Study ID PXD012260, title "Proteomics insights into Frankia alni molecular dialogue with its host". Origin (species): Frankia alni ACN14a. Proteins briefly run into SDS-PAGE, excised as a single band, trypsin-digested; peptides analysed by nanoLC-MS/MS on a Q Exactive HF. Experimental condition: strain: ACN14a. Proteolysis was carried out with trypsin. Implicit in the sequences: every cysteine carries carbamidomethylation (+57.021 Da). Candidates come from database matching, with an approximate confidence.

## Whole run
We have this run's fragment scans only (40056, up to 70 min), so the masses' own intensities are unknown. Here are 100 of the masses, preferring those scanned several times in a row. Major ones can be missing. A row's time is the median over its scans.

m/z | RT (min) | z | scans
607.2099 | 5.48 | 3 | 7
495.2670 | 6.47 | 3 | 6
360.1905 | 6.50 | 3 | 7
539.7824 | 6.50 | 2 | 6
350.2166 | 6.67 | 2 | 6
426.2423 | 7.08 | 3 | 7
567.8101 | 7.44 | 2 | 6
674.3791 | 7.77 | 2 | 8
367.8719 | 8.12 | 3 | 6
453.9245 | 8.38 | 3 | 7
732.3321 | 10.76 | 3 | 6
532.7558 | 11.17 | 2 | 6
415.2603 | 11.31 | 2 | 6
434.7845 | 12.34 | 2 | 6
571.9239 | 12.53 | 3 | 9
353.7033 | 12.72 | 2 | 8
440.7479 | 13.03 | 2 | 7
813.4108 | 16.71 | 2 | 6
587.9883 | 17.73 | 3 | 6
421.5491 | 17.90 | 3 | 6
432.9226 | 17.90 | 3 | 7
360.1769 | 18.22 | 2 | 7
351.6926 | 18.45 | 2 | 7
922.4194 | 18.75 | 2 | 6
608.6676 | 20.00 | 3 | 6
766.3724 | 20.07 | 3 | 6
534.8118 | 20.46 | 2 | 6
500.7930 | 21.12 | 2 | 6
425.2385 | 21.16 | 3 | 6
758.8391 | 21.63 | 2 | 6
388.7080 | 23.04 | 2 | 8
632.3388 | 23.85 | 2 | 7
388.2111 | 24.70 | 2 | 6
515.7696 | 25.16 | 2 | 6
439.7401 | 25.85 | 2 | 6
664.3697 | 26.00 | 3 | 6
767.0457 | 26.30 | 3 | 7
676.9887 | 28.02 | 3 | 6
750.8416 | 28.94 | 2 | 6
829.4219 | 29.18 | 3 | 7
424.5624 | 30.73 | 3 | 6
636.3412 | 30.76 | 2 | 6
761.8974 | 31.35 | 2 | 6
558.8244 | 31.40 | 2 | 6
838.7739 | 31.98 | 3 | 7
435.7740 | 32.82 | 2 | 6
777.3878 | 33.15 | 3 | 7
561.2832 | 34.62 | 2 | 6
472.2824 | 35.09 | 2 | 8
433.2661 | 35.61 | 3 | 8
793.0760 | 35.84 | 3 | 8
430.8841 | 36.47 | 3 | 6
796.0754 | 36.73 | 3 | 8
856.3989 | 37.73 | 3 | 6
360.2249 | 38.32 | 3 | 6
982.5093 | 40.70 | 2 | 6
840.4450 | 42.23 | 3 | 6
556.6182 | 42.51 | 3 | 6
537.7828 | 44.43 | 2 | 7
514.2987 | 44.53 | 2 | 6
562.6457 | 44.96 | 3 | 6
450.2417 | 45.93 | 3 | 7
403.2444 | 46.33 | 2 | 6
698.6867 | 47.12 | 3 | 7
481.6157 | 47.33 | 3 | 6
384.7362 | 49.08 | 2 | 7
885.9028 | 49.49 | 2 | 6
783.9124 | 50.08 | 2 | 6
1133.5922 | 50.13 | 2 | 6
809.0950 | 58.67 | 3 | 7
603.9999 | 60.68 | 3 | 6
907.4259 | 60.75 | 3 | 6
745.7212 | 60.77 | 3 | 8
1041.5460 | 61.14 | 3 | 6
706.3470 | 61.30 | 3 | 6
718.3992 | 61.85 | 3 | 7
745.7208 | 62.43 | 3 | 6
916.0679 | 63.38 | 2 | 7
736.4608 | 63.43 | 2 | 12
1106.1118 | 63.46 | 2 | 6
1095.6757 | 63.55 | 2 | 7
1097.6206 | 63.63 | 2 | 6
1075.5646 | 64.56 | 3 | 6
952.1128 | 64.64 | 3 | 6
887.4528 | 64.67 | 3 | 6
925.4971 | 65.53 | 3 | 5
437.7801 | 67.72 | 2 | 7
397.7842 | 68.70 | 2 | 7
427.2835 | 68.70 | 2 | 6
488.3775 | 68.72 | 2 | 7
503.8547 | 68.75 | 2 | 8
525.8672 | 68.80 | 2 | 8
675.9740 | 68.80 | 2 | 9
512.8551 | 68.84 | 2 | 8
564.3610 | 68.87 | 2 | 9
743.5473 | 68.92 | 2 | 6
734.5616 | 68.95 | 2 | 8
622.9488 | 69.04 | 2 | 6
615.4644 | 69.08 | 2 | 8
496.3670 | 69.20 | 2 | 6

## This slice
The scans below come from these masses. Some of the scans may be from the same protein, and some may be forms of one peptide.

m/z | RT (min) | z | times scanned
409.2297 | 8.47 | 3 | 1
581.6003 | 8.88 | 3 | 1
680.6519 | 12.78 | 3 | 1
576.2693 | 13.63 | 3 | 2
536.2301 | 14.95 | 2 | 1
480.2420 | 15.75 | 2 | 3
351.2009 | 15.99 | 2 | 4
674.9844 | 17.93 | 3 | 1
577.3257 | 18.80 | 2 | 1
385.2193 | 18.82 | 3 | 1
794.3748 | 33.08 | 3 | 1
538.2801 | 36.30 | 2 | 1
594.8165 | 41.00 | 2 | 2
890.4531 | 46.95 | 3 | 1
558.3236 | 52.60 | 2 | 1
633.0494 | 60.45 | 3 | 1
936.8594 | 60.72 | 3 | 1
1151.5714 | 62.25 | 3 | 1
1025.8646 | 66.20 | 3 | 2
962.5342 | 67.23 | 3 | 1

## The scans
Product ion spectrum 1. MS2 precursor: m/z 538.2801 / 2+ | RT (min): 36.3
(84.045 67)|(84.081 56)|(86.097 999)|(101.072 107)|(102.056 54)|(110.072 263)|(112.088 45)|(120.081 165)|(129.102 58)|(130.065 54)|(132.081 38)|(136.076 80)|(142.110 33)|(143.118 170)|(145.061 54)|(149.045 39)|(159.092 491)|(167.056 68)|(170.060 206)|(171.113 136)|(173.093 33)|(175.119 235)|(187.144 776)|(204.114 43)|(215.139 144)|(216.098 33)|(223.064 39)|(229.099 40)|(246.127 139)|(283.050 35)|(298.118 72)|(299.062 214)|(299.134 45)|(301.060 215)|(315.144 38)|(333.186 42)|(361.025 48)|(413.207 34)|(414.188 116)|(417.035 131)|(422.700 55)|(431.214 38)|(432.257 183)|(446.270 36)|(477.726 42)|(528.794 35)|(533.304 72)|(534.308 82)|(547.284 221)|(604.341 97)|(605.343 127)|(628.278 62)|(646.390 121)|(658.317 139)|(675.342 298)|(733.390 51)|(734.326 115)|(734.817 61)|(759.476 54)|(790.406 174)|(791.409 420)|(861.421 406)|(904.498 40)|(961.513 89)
Putative peptide: TLWQDGTVR
Confidence: near certain, 99%
Also possible: n/a
Protein: Uncharacterized protein (FRAAL4381, Q0RHK3)
Assigned peaks:
m/z 86.097: imm L/I
m/z 187.144: a2
m/z 159.092: imm W
m/z 861.421: y7
m/z 675.342: y6
m/z 175.119: y1
m/z 547.284: y5
m/z 432.257: y4
m/z 215.139: b2
m/z 658.317: y6-NH3
m/z 101.072: imm Q
m/z 84.045: imm Q-NH3
m/z 422.700: y7-NH3 2+
m/z 112.088: imm R-NH3
m/z 431.214: y7 2+
m/z 315.144: internal WQ

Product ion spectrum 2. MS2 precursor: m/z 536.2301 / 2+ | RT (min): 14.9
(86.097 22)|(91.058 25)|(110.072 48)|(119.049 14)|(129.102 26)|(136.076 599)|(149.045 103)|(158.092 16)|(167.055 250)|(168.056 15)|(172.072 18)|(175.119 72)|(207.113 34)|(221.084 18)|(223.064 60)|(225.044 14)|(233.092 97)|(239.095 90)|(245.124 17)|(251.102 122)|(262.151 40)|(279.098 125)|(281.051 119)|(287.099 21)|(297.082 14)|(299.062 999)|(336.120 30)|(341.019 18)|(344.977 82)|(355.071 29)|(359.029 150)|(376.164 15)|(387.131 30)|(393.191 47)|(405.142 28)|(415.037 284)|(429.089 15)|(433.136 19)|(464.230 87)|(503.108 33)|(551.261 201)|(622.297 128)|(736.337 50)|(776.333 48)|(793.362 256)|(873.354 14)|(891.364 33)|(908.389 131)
Putative peptide: YDGNASAMSR
Confidence: near certain, 99%
Also possible: n/a
Protein: Uncharacterized protein (FRAAL2787, Q0RM21)
Assigned peaks:
m/z 136.076: imm Y
m/z 793.362: y8
m/z 551.261: y5
m/z 908.389: y9
m/z 622.297: y6
m/z 279.098: b2
m/z 251.102: a2
m/z 464.230: y4
m/z 175.119: y1
m/z 736.337: y7
m/z 776.333: y8-NH3
m/z 393.191: y3
m/z 262.151: y2
m/z 891.364: y9-NH3
m/z 336.120: b3
m/z 287.099: internal DGN
m/z 433.136: b4-NH3
m/z 172.072: internal GN
m/z 245.124: y2-NH3
m/z 158.092: y1-NH3
m/z 376.164: y3-NH3

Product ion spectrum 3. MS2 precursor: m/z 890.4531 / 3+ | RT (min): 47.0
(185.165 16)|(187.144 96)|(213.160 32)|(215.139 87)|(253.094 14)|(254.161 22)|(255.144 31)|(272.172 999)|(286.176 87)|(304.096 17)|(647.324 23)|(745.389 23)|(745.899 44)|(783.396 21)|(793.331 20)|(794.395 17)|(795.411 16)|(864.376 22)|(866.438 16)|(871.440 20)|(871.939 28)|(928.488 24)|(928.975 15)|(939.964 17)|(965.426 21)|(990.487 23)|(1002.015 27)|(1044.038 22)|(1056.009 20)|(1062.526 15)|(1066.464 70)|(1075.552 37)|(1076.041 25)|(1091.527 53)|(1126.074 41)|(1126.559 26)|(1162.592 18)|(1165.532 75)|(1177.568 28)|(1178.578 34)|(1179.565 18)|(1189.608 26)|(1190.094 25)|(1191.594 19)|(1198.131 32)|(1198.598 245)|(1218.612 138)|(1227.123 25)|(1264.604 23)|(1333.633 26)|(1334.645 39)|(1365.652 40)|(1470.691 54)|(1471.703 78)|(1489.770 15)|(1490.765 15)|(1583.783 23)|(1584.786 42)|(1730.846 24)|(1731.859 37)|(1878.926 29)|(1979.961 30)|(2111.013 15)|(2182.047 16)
Putative peptide: unassigned
Some peaks fit a peptide that may have been co-isolated: GMDITVVTTATTDDEGR, 2+, precursor 891.41. Ions: b3 304.096, y7 793.331, y8 864.376, y10 1066.464, y11 1165.532, b12 1191.594, y12 1264.604, y13 1365.652

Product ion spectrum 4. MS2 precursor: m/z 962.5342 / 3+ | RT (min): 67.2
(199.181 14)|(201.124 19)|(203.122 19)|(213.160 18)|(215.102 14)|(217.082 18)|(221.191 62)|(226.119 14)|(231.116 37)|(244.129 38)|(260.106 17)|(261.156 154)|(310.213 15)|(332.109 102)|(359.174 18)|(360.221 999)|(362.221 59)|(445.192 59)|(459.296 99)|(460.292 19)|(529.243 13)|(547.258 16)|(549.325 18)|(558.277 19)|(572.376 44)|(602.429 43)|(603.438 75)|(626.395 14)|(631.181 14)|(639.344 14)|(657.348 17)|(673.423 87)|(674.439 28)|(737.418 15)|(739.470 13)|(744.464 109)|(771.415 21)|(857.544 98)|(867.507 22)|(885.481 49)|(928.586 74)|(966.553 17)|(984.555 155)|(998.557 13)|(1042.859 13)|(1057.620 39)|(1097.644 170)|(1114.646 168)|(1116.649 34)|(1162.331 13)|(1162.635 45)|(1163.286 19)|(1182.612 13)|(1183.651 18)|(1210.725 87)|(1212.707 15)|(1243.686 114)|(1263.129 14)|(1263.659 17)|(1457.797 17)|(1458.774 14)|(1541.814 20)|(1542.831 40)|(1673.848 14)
Putative peptide: none found
Some peaks fit a peptide that may have been co-isolated: VMQTSKPLVIISEDVEGEALATLVVNK, 3+, precursor 961.86. Ions: b2 231.116, y2 261.156, b3 359.174, y3 360.221, y4 459.296, b5 547.258, y5 572.376, y6 673.423, y7 744.464, y8 857.544, b8 885.481, y9 928.586, b9 984.555, y10 1057.620, b10 1097.644, y11 1114.646, b11 1210.725, y12 1243.686

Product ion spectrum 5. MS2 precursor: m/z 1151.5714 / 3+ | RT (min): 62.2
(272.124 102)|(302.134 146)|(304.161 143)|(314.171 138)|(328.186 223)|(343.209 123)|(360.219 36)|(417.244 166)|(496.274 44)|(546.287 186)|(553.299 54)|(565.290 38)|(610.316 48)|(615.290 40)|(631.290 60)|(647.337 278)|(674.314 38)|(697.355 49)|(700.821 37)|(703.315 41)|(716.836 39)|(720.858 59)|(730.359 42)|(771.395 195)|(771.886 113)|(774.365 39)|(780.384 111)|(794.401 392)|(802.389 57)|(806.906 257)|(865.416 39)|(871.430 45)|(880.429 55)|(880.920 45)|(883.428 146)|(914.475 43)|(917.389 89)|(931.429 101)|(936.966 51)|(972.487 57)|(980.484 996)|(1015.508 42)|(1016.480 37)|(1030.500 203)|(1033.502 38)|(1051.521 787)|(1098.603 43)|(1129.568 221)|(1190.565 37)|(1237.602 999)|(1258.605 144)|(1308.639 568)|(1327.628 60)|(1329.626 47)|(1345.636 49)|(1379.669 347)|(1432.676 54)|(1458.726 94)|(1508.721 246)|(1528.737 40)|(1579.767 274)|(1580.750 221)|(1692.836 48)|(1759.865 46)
Putative peptide: not identified

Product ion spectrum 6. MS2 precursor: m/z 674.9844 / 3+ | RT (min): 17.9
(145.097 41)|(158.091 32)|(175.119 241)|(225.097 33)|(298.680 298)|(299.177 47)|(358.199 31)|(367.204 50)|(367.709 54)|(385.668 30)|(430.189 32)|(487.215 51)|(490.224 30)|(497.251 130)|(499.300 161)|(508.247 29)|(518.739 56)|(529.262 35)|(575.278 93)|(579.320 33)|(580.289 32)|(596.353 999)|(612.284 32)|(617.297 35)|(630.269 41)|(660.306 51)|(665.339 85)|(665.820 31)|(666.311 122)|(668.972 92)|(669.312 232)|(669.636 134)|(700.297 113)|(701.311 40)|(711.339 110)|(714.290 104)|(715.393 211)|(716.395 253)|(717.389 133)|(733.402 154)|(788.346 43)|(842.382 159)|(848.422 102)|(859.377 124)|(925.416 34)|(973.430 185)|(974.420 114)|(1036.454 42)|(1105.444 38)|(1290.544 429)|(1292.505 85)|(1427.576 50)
Putative peptide: TAGRDEASANMADHPPVQR
Confidence: near certain, 99%
Also possible: n/a
Protein: Uncharacterized protein (FRAAL4381, Q0RHK3)
Assigned peaks:
m/z 596.353: y5
m/z 1290.544: b13
m/z 298.680: y5 2+
m/z 716.395: y6-NH3
m/z 175.119: y1
m/z 669.312: parent-NH3 3+
m/z 973.430: b10
m/z 499.300: y4
m/z 733.402: y6
m/z 859.377: b9
m/z 714.290: b14 2+
m/z 848.422: y7
m/z 668.972: parent-H2O 3+
m/z 487.215: b10 2+
m/z 367.204: y6 2+
m/z 1427.576: b14
m/z 788.346: b8
m/z 630.269: b6
m/z 145.097: a2
m/z 701.311: b7
m/z 579.320: y5-NH3
m/z 158.091: y1-NH3
m/z 430.189: b9 2+
m/z 612.284: b6-H2O
m/z 385.668: b8-H2O 2+

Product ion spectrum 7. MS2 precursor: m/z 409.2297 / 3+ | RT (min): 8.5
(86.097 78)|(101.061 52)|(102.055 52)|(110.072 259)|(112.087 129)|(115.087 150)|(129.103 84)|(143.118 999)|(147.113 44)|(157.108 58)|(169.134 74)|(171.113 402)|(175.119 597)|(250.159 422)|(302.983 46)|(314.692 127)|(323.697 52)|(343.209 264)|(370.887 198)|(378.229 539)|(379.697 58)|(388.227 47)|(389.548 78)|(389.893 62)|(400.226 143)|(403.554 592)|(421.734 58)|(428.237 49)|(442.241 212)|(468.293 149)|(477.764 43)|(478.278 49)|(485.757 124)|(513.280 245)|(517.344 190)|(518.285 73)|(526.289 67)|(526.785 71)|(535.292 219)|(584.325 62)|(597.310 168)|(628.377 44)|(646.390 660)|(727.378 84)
Putative peptide: RVEGAVDRPAR
Confidence: near certain, 99%
Also possible: n/a
Protein: Polyketide cyclase/dehydrase (FRAAL3046, Q0RLB5)
Assigned peaks:
m/z 175.119: y1
m/z 403.554: parent-NH3 3+
m/z 250.159: y4 2+
m/z 343.209: y3
m/z 513.280: b5
m/z 535.292: y10 2+
m/z 442.241: b4
m/z 597.310: y5-NH3
m/z 112.087: imm R-NH3
m/z 485.757: y9 2+
m/z 727.378: b7
m/z 526.289: b10 2+
m/z 157.108: y1-H2O
m/z 102.055: imm E

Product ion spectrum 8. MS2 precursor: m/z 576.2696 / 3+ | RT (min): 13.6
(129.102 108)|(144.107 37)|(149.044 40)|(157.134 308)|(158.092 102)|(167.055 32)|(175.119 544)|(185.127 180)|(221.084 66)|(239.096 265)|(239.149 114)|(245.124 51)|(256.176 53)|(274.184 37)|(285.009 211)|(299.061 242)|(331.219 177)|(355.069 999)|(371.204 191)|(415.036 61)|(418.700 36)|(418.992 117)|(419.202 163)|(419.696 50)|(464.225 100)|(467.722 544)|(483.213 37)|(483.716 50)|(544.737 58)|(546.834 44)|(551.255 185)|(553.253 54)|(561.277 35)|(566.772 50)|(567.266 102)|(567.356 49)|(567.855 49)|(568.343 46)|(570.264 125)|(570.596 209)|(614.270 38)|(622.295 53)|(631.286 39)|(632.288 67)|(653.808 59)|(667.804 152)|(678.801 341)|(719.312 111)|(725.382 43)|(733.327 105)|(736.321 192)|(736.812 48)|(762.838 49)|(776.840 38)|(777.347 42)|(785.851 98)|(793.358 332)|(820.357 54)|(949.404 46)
Against scan 2, the neutral mass is about 655.34 Da heavier. Recurring here: that scan's y1, y4, y5, y6 and y8.
Putative peptide: VRDERYDGNASAMSR
Confidence: near certain, 99%
Also possible: n/a
Protein: Uncharacterized protein (FRAAL2787, Q0RM21)
Assigned peaks:
m/z 175.119: y1
m/z 467.722: b7 2+
m/z 678.801: y12 2+
m/z 793.358: y8
m/z 570.596: parent-NH3 3+
m/z 736.321: y13 2+
m/z 371.204: b3
m/z 551.255: y5
m/z 667.804: b12 2+
m/z 570.264: parent-H2O 3+
m/z 239.149: b2-NH3
m/z 719.312: y7-NH3
m/z 733.327: b13 2+
m/z 158.092: y1-NH3
m/z 464.225: y4
m/z 632.288: b11 2+
m/z 544.737: b9-NH3 2+
m/z 553.253: b9 2+
m/z 622.295: y6
m/z 256.176: b2
m/z 245.124: y2-NH3
m/z 777.347: b14 2+ isotope
m/z 614.270: y11 2+
m/z 776.840: b14 2+
m/z 483.213: b4-NH3

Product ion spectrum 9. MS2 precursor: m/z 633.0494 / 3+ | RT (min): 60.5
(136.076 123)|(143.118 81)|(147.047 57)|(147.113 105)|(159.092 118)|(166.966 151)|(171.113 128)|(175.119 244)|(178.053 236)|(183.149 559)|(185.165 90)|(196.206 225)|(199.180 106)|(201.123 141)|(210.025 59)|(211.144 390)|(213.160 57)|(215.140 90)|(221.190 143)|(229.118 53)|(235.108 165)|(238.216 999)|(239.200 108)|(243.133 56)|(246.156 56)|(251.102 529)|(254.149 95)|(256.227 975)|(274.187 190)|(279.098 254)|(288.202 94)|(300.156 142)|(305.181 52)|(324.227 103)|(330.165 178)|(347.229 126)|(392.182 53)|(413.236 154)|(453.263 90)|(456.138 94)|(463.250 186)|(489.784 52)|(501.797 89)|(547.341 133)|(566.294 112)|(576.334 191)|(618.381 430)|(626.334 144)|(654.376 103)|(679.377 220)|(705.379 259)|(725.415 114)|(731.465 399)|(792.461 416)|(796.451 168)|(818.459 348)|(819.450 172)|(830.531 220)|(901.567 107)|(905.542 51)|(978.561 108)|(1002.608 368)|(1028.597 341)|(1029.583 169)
Putative peptide: LGELIQAAVTAVLATVTVK
Confidence: near certain, 99%
Also possible: n/a
Protein: Uncharacterized protein (FRAAL2787, Q0RM21)
Assigned peaks:
m/z 618.381: y6
m/z 731.465: y7
m/z 1002.608: y10
m/z 830.531: y8
m/z 796.451: b8
m/z 413.236: b4
m/z 300.156: b3
m/z 547.341: y5
m/z 171.113: b2
m/z 347.229: y3
m/z 725.415: b7
m/z 978.561: b10-H2O
m/z 901.567: y9
m/z 147.113: y1
m/z 654.376: b6
m/z 215.140: y4-NH3 2+
m/z 143.118: a2
Probable second peptide in the scan: DYLTDLFPILELGTSAK, 3+, precursor 632.67. Ions: b2 279.098, y3 305.181, b3 392.182, y5 463.250, y6 576.334, y7 705.379, y8 818.459, y10 1028.597

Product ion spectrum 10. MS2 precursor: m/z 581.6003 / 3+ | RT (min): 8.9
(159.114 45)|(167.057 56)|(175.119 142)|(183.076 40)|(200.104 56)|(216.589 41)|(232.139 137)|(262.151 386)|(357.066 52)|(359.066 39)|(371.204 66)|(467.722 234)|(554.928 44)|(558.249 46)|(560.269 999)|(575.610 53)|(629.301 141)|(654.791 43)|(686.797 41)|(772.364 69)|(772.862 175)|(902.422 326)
Compared with scan 8, this peptide measures about 15.99 Da heavier. Shared peaks include that scan's b3, b7 2+ and y1. Shifted by that mass, divided by the ion's charge: scan 8's y12 2+ to 686.797.
Putative peptide: VRDERYDGNASAM[Oxidation]SR
Confidence: very likely, 90%
Also possible: n/a
Protein: Uncharacterized protein (FRAAL2787, Q0RM21)
Assigned peaks:
m/z 560.269: parent-CH4SO 3+
m/z 262.151: y2
m/z 467.722: b7 2+
m/z 175.119: y1
m/z 371.204: b3
m/z 686.797: y12 2+

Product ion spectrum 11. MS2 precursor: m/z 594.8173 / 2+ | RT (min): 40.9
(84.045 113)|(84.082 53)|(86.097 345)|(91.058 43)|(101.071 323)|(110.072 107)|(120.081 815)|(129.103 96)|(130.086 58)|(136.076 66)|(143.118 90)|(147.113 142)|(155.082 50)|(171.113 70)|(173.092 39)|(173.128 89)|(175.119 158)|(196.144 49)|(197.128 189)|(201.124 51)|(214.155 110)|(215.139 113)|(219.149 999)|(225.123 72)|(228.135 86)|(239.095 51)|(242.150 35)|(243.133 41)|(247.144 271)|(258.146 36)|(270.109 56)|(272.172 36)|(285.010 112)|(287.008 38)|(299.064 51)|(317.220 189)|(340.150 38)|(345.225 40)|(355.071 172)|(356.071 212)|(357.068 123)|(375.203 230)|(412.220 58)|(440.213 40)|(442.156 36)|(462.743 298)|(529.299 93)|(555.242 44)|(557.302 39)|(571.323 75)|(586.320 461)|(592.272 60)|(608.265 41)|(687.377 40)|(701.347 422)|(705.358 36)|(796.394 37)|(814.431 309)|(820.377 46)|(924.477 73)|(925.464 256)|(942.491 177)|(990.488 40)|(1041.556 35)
Putative peptide: FVQIDGPDGIK
Confidence: near certain, 99%
Also possible: n/a
Protein: Uncharacterized protein (FRAAL2787, Q0RM21)
Assigned peaks:
m/z 219.149: a2
m/z 120.081: imm F
m/z 586.320: y6
m/z 701.347: y7
m/z 86.097: imm L/I
m/z 101.071: imm Q
m/z 814.431: y8
m/z 462.743: y9-H2O 2+
m/z 247.144: b2
m/z 925.464: y9-NH3
m/z 375.203: b3
m/z 317.220: y3
m/z 942.491: y9
m/z 147.113: y1
m/z 84.045: imm Q-NH3
m/z 214.155: internal QI-CO
m/z 129.103: y1-H2O
m/z 529.299: y5
m/z 143.118: internal GI-CO
m/z 228.135: internal VQ
m/z 924.477: y9-H2O
m/z 171.113: internal GI
m/z 130.086: y1-NH3
m/z 270.109: internal DGP
m/z 84.082: imm K-NH3
m/z 155.082: internal GP
m/z 1041.556: y10
m/z 242.150: internal QI

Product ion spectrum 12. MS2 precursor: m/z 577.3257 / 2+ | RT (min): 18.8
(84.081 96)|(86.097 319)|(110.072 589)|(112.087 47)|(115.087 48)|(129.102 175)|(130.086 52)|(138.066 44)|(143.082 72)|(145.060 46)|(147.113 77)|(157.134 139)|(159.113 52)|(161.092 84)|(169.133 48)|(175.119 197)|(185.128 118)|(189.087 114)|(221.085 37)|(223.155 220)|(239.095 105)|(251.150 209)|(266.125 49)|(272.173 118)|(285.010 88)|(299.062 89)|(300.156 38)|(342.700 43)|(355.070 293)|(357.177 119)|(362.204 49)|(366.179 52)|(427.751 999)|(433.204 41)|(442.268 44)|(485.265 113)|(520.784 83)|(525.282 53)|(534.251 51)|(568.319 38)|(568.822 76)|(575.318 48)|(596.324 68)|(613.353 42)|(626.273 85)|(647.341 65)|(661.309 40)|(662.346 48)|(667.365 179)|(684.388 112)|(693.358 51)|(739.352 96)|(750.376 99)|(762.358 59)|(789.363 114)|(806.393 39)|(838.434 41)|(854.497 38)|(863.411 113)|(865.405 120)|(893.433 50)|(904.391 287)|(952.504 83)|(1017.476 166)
Putative peptide: LADGIAANRPR
Confidence: near certain, 99%
Also possible: n/a
Protein: Uncharacterized protein (FRAAL2787, Q0RM21)
Assigned peaks:
m/z 427.751: y8 2+
m/z 86.097: imm L/I
m/z 175.119: y1
m/z 667.365: y6-NH3
m/z 157.134: a2
m/z 357.177: b4
m/z 185.128: b2
m/z 272.173: y2
m/z 485.265: y9 2+
m/z 684.388: y6
m/z 952.504: y9-NH3
m/z 520.784: y10 2+
m/z 143.082: internal AA
m/z 596.324: y5-NH3
m/z 115.087: internal AA-CO
m/z 112.087: imm R-NH3
m/z 342.700: y6 2+
m/z 613.353: y5
m/z 854.497: y8
m/z 300.156: b3
m/z 568.319: parent-H2O 2+
Probable second peptide in the scan: TSVDGPAYGSAK, 2+, precursor 576.78. Ions: y1 147.113, b2 189.087, y4 362.204, y7 693.358, y8 750.376, y9 865.405

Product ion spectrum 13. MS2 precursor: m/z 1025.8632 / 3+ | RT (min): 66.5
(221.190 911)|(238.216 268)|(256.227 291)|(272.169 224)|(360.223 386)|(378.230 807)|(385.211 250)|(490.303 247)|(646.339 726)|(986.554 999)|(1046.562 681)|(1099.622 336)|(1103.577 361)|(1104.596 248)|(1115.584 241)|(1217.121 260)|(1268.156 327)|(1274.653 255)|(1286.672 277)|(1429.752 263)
Putative peptide: no confident match

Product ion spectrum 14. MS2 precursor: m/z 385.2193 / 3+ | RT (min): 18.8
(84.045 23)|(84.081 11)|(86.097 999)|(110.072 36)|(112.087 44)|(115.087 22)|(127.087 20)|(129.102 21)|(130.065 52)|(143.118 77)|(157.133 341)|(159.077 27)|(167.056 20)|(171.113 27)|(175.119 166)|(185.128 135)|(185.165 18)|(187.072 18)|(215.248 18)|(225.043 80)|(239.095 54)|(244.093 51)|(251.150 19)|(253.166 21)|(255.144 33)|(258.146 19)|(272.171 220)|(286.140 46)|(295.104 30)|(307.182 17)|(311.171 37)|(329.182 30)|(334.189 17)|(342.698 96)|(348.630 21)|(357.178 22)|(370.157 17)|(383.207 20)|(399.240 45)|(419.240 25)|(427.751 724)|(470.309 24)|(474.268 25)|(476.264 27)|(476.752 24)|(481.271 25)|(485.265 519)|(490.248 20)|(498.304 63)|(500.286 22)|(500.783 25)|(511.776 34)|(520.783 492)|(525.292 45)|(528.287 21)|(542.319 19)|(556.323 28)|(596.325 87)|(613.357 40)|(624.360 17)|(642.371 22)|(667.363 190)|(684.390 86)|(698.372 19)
The same neutral mass as scan 12, at another charge and at about the same time. The peaks in common include that scan's y1, y2, y5, y6, y6 2+, y8 2+, y9 2+ and y10 2+.
Putative peptide: LADGIAANRPR
Confidence: near certain, 99%
Also possible: n/a
Protein: Uncharacterized protein (FRAAL2787, Q0RM21)
Assigned peaks:
m/z 86.097: imm L/I
m/z 427.751: y8 2+
m/z 485.265: y9 2+
m/z 520.783: y10 2+
m/z 157.133: a2
m/z 272.171: y2
m/z 667.363: y6-NH3
m/z 175.119: y1
m/z 185.128: b2
m/z 342.698: y6 2+
m/z 596.325: y5-NH3
m/z 684.390: y6
m/z 143.118: internal GI-CO
m/z 244.093: internal ADG
m/z 286.140: internal DGI
m/z 399.240: y7 2+
m/z 525.292: y4-NH3
m/z 112.087: imm R-NH3
m/z 613.357: y5
m/z 511.776: y10-H2O 2+
m/z 255.144: y2-NH3
m/z 329.182: a4
m/z 171.113: internal GI
m/z 159.077: internal AD-CO
m/z 476.264: y9-H2O 2+
m/z 419.240: y8-NH3 2+
m/z 476.752: y9-NH3 2+
m/z 357.178: b4
m/z 542.319: y4
m/z 187.072: internal AD
m/z 334.189: y6-NH3 2+
m/z 307.182: y5 2+

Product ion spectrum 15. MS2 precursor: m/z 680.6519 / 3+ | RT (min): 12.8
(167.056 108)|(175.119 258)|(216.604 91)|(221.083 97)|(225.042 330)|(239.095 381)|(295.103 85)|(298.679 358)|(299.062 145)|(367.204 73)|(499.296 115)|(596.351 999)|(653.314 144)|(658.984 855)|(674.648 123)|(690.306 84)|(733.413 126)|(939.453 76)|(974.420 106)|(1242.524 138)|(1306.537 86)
Putative peptide: TAGRDEASANM[Oxidation]ADHPPVQR at M+1
Confidence: toss-up, 60%
Also possible: n/a
Protein: Uncharacterized protein (FRAAL4381, Q0RHK3), if the peptide is right
Assigned peaks:
m/z 596.351: y5
m/z 658.984: parent-CH4SO 3+
m/z 298.679: y5 2+
m/z 175.119: y1
m/z 733.413: y6
m/z 674.648: parent-NH3 3+
m/z 499.296: y4
m/z 1306.537: b13
m/z 367.204: y6 2+

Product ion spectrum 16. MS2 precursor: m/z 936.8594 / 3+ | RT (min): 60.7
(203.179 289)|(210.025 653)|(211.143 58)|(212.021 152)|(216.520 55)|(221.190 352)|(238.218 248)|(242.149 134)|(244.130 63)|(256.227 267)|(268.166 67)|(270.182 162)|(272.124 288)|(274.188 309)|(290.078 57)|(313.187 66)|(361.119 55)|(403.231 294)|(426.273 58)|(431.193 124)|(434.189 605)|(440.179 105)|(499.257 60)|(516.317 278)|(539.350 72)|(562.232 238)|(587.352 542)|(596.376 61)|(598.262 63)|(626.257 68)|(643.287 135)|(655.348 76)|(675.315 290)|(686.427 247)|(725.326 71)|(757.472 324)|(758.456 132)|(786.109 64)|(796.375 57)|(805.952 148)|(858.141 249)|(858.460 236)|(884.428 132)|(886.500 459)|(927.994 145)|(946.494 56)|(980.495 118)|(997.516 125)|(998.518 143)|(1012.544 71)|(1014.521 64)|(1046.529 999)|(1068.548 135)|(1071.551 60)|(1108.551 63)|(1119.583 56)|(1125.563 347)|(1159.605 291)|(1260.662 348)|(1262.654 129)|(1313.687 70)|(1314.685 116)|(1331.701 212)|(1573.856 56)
Putative peptide: no reliable match

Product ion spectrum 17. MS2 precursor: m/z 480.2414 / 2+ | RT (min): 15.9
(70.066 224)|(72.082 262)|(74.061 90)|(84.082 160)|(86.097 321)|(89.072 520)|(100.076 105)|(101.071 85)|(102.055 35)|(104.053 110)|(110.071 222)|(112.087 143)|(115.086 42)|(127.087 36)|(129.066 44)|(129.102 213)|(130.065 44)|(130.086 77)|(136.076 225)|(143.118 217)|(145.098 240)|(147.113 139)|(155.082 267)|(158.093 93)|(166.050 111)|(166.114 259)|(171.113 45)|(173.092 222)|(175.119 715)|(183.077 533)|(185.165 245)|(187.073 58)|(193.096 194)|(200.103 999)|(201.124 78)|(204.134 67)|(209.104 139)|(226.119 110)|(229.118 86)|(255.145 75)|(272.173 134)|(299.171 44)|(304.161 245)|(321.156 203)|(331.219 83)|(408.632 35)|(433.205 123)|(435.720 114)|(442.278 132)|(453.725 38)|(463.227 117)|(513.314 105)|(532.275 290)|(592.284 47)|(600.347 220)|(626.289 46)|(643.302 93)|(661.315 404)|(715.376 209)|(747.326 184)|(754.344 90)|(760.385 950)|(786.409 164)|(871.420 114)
Putative peptide: AQVEVEER
Confidence: near certain, 99%
Also possible: n/a
Protein: Ribonuclease Y (rny, Q0RDW7)
Assigned peaks:
m/z 200.103: b2
m/z 760.385: y6
m/z 175.119: y1
m/z 183.077: b2-NH3
m/z 661.315: y5
m/z 532.275: y4
m/z 72.082: imm V
m/z 304.161: y2
m/z 112.087: imm R-NH3
m/z 433.205: y3
m/z 871.420: y7-NH3
m/z 435.720: y7-H2O 2+
m/z 643.302: y5-H2O
m/z 158.093: y1-NH3
m/z 229.118: internal VE
m/z 101.071: imm Q
m/z 201.124: internal VE-CO
m/z 299.171: b3
m/z 102.055: imm E

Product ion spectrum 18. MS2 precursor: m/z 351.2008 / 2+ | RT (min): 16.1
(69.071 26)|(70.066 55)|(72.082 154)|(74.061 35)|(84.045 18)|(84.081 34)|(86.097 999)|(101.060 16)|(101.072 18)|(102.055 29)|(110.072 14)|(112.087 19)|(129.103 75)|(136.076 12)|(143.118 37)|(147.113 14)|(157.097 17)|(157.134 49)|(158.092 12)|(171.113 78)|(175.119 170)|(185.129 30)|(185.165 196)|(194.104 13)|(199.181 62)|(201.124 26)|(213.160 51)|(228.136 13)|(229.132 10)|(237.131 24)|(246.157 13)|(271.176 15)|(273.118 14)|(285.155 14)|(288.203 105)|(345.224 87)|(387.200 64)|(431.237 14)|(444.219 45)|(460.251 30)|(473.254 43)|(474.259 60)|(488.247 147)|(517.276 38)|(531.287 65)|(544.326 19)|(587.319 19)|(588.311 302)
Putative peptide: IGADVAR
Confidence: near certain, 99%
Also possible: n/a
Protein: Ribonuclease Y (rny, Q0RDW7)
Assigned peaks:
m/z 86.097: imm L/I
m/z 588.311: y6
m/z 175.119: y1
m/z 72.082: imm V
m/z 345.224: y3
m/z 171.113: b2
m/z 531.287: y5
m/z 143.118: a2
m/z 460.251: y4
m/z 112.087: imm R-NH3
m/z 246.157: y2
m/z 158.092: y1-NH3
m/z 229.132: y2-NH3

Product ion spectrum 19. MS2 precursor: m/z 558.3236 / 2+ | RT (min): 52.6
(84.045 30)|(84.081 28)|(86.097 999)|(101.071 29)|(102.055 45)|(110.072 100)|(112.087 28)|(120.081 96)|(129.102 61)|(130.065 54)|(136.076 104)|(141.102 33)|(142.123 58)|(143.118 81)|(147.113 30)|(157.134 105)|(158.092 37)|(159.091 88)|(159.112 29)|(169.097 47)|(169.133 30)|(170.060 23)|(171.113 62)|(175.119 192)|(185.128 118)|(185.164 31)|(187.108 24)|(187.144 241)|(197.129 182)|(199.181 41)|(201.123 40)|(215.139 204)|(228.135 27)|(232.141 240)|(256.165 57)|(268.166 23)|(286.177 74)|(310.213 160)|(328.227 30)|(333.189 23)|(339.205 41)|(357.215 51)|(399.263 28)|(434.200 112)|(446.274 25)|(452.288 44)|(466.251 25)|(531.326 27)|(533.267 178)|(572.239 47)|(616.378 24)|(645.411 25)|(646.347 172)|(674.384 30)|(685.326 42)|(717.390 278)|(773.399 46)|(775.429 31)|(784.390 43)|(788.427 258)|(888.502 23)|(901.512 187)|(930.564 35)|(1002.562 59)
Putative peptide: ITLAALVSDGR
Confidence: near certain, 99%
Also possible: n/a
Protein: Ribonuclease Y (rny, Q0RDW7)
Assigned peaks:
m/z 86.097: imm L/I
m/z 717.390: y7
m/z 788.427: y8
m/z 187.144: a2
m/z 232.141: y2
m/z 215.139: b2
m/z 175.119: y1
m/z 901.512: y9
m/z 197.129: b2-H2O
m/z 533.267: y5
m/z 646.347: y6
m/z 310.213: b3-H2O
m/z 185.128: internal LA
m/z 434.200: y4
m/z 157.134: internal LA-CO
m/z 286.177: internal TLA
m/z 1002.562: y10
m/z 256.165: internal LAA
m/z 357.215: internal TLAA
m/z 169.097: internal VS-H2O
m/z 452.288: b5-H2O
m/z 158.092: y1-NH3
m/z 328.227: b3
m/z 159.112: internal VS-CO
m/z 112.087: imm R-NH3
m/z 399.263: b4
m/z 187.108: internal VS
m/z 268.166: internal TLA-H2O
Probable second peptide in the scan: ARDNDIVITDLLASR, 3+, precursor 557.97. Ions: y3 333.189, y4 446.274, b5 572.239, y6 674.384, b6 685.326, y7 775.429, b7 784.390

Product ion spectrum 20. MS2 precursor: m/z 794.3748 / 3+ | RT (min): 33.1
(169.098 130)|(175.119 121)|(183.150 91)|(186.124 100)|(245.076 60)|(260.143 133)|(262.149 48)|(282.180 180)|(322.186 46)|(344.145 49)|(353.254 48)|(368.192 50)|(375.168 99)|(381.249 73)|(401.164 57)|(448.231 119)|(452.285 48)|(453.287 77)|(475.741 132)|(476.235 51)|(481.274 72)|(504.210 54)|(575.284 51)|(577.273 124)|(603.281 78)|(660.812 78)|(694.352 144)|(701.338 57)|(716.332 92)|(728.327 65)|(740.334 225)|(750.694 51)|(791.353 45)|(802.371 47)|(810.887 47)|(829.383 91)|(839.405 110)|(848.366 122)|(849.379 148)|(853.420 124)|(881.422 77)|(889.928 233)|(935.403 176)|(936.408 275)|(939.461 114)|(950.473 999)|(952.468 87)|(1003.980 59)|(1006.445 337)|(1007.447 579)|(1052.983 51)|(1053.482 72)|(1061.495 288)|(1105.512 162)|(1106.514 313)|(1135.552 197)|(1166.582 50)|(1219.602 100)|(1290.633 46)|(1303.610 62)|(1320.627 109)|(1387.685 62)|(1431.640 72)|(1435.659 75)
Putative peptide: MKDEVTGGKDGQGQPLYEWSR
Confidence: near certain, 99%
Also possible: n/a
Protein: Uncharacterized protein (FRAAL2787, Q0RM21)
Assigned peaks:
m/z 950.473: y7
m/z 1061.495: b10
m/z 889.928: y16 2+
m/z 740.334: y5
m/z 1135.552: y9
m/z 260.143: b2
m/z 475.741: y7 2+
m/z 577.273: y4
m/z 853.420: y6
m/z 175.119: y1
m/z 448.231: y3
m/z 939.461: y17 2+
m/z 839.405: y15 2+
m/z 1320.627: y11
m/z 186.124: internal GK
m/z 375.168: b3
m/z 716.332: b14 2+
m/z 660.812: y11 2+
m/z 603.281: b5
m/z 881.422: y16-NH3 2+
m/z 1435.659: y12
m/z 1053.482: y19-NH3 2+ isotope
m/z 1431.640: b14
m/z 1303.610: b13
m/z 245.076: internal DE
m/z 1003.980: y18 2+
m/z 504.210: b4
m/z 575.284: a5
m/z 750.694: y20 3+
m/z 1052.983: y19-NH3 2+
m/z 344.145: internal DEV
m/z 262.149: y2
m/z 810.887: y14 2+
m/z 802.371: y14-NH3 2+
Probable second peptide in the scan: GAAPALVASGGDDETVR, 2+, precursor 793.39. Ions: b5 368.192, b6 481.274, y7 791.353, y9 935.403, y10 1006.445, y11 1105.512

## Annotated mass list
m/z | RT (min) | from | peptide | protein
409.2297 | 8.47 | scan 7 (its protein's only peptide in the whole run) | RVEGAVDRPAR | Polyketide cyclase/dehydrase (Q0RLB5) (rests on one peptide)
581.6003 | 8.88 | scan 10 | VRDERYDGNASAM[Oxidation]SR | Uncharacterized protein (Q0RM21)
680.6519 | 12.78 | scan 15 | TAGRDEASANM[Oxidation]ADHPPVQR at M+1 (uncertain) | Uncharacterized protein (Q0RHK3), if the peptide is right
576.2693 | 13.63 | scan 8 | VRDERYDGNASAMSR | Uncharacterized protein (Q0RM21)
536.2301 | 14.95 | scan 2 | YDGNASAMSR | Uncharacterized protein (Q0RM21)
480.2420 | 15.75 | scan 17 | AQVEVEER | rny
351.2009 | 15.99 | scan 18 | IGADVAR | rny
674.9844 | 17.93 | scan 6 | TAGRDEASANMADHPPVQR | Uncharacterized protein (Q0RHK3)
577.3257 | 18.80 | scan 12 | LADGIAANRPR | Uncharacterized protein (Q0RM21)
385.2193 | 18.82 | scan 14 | LADGIAANRPR | Uncharacterized protein (Q0RM21)
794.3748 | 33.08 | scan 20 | MKDEVTGGKDGQGQPLYEWSR | Uncharacterized protein (Q0RM21)
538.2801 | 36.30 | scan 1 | TLWQDGTVR | Uncharacterized protein (Q0RHK3)
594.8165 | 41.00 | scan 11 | FVQIDGPDGIK | Uncharacterized protein (Q0RM21)
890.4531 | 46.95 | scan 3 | unlabelled | -
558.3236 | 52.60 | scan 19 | ITLAALVSDGR | rny
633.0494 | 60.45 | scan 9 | LGELIQAAVTAVLATVTVK | Uncharacterized protein (Q0RM21)
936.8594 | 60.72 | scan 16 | unlabelled | -
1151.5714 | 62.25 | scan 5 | unlabelled | -
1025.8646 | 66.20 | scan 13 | unlabelled | -
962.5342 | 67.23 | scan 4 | unlabelled | -

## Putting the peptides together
- Scans 1 and 6: 2 peptides of Uncharacterized protein (FRAAL4381, Q0RHK3). These scans cover residues 78-96 and 281-289 of its 438 residues. Scan 15 may belong here too.
- Scans 2, 8, 9, 10, 11, 12, 14 and 20: 6 peptides of Uncharacterized protein (FRAAL2787, Q0RM21). These scans cover residues 1-21, 26-40, 86-96, 151-161 and 176-194 of its 194 residues.
- Scans 17, 18 and 19: 3 peptides of Ribonuclease Y (rny, Q0RDW7). These scans cover residues 473-483, 496-503 and 590-596 of its 725 residues.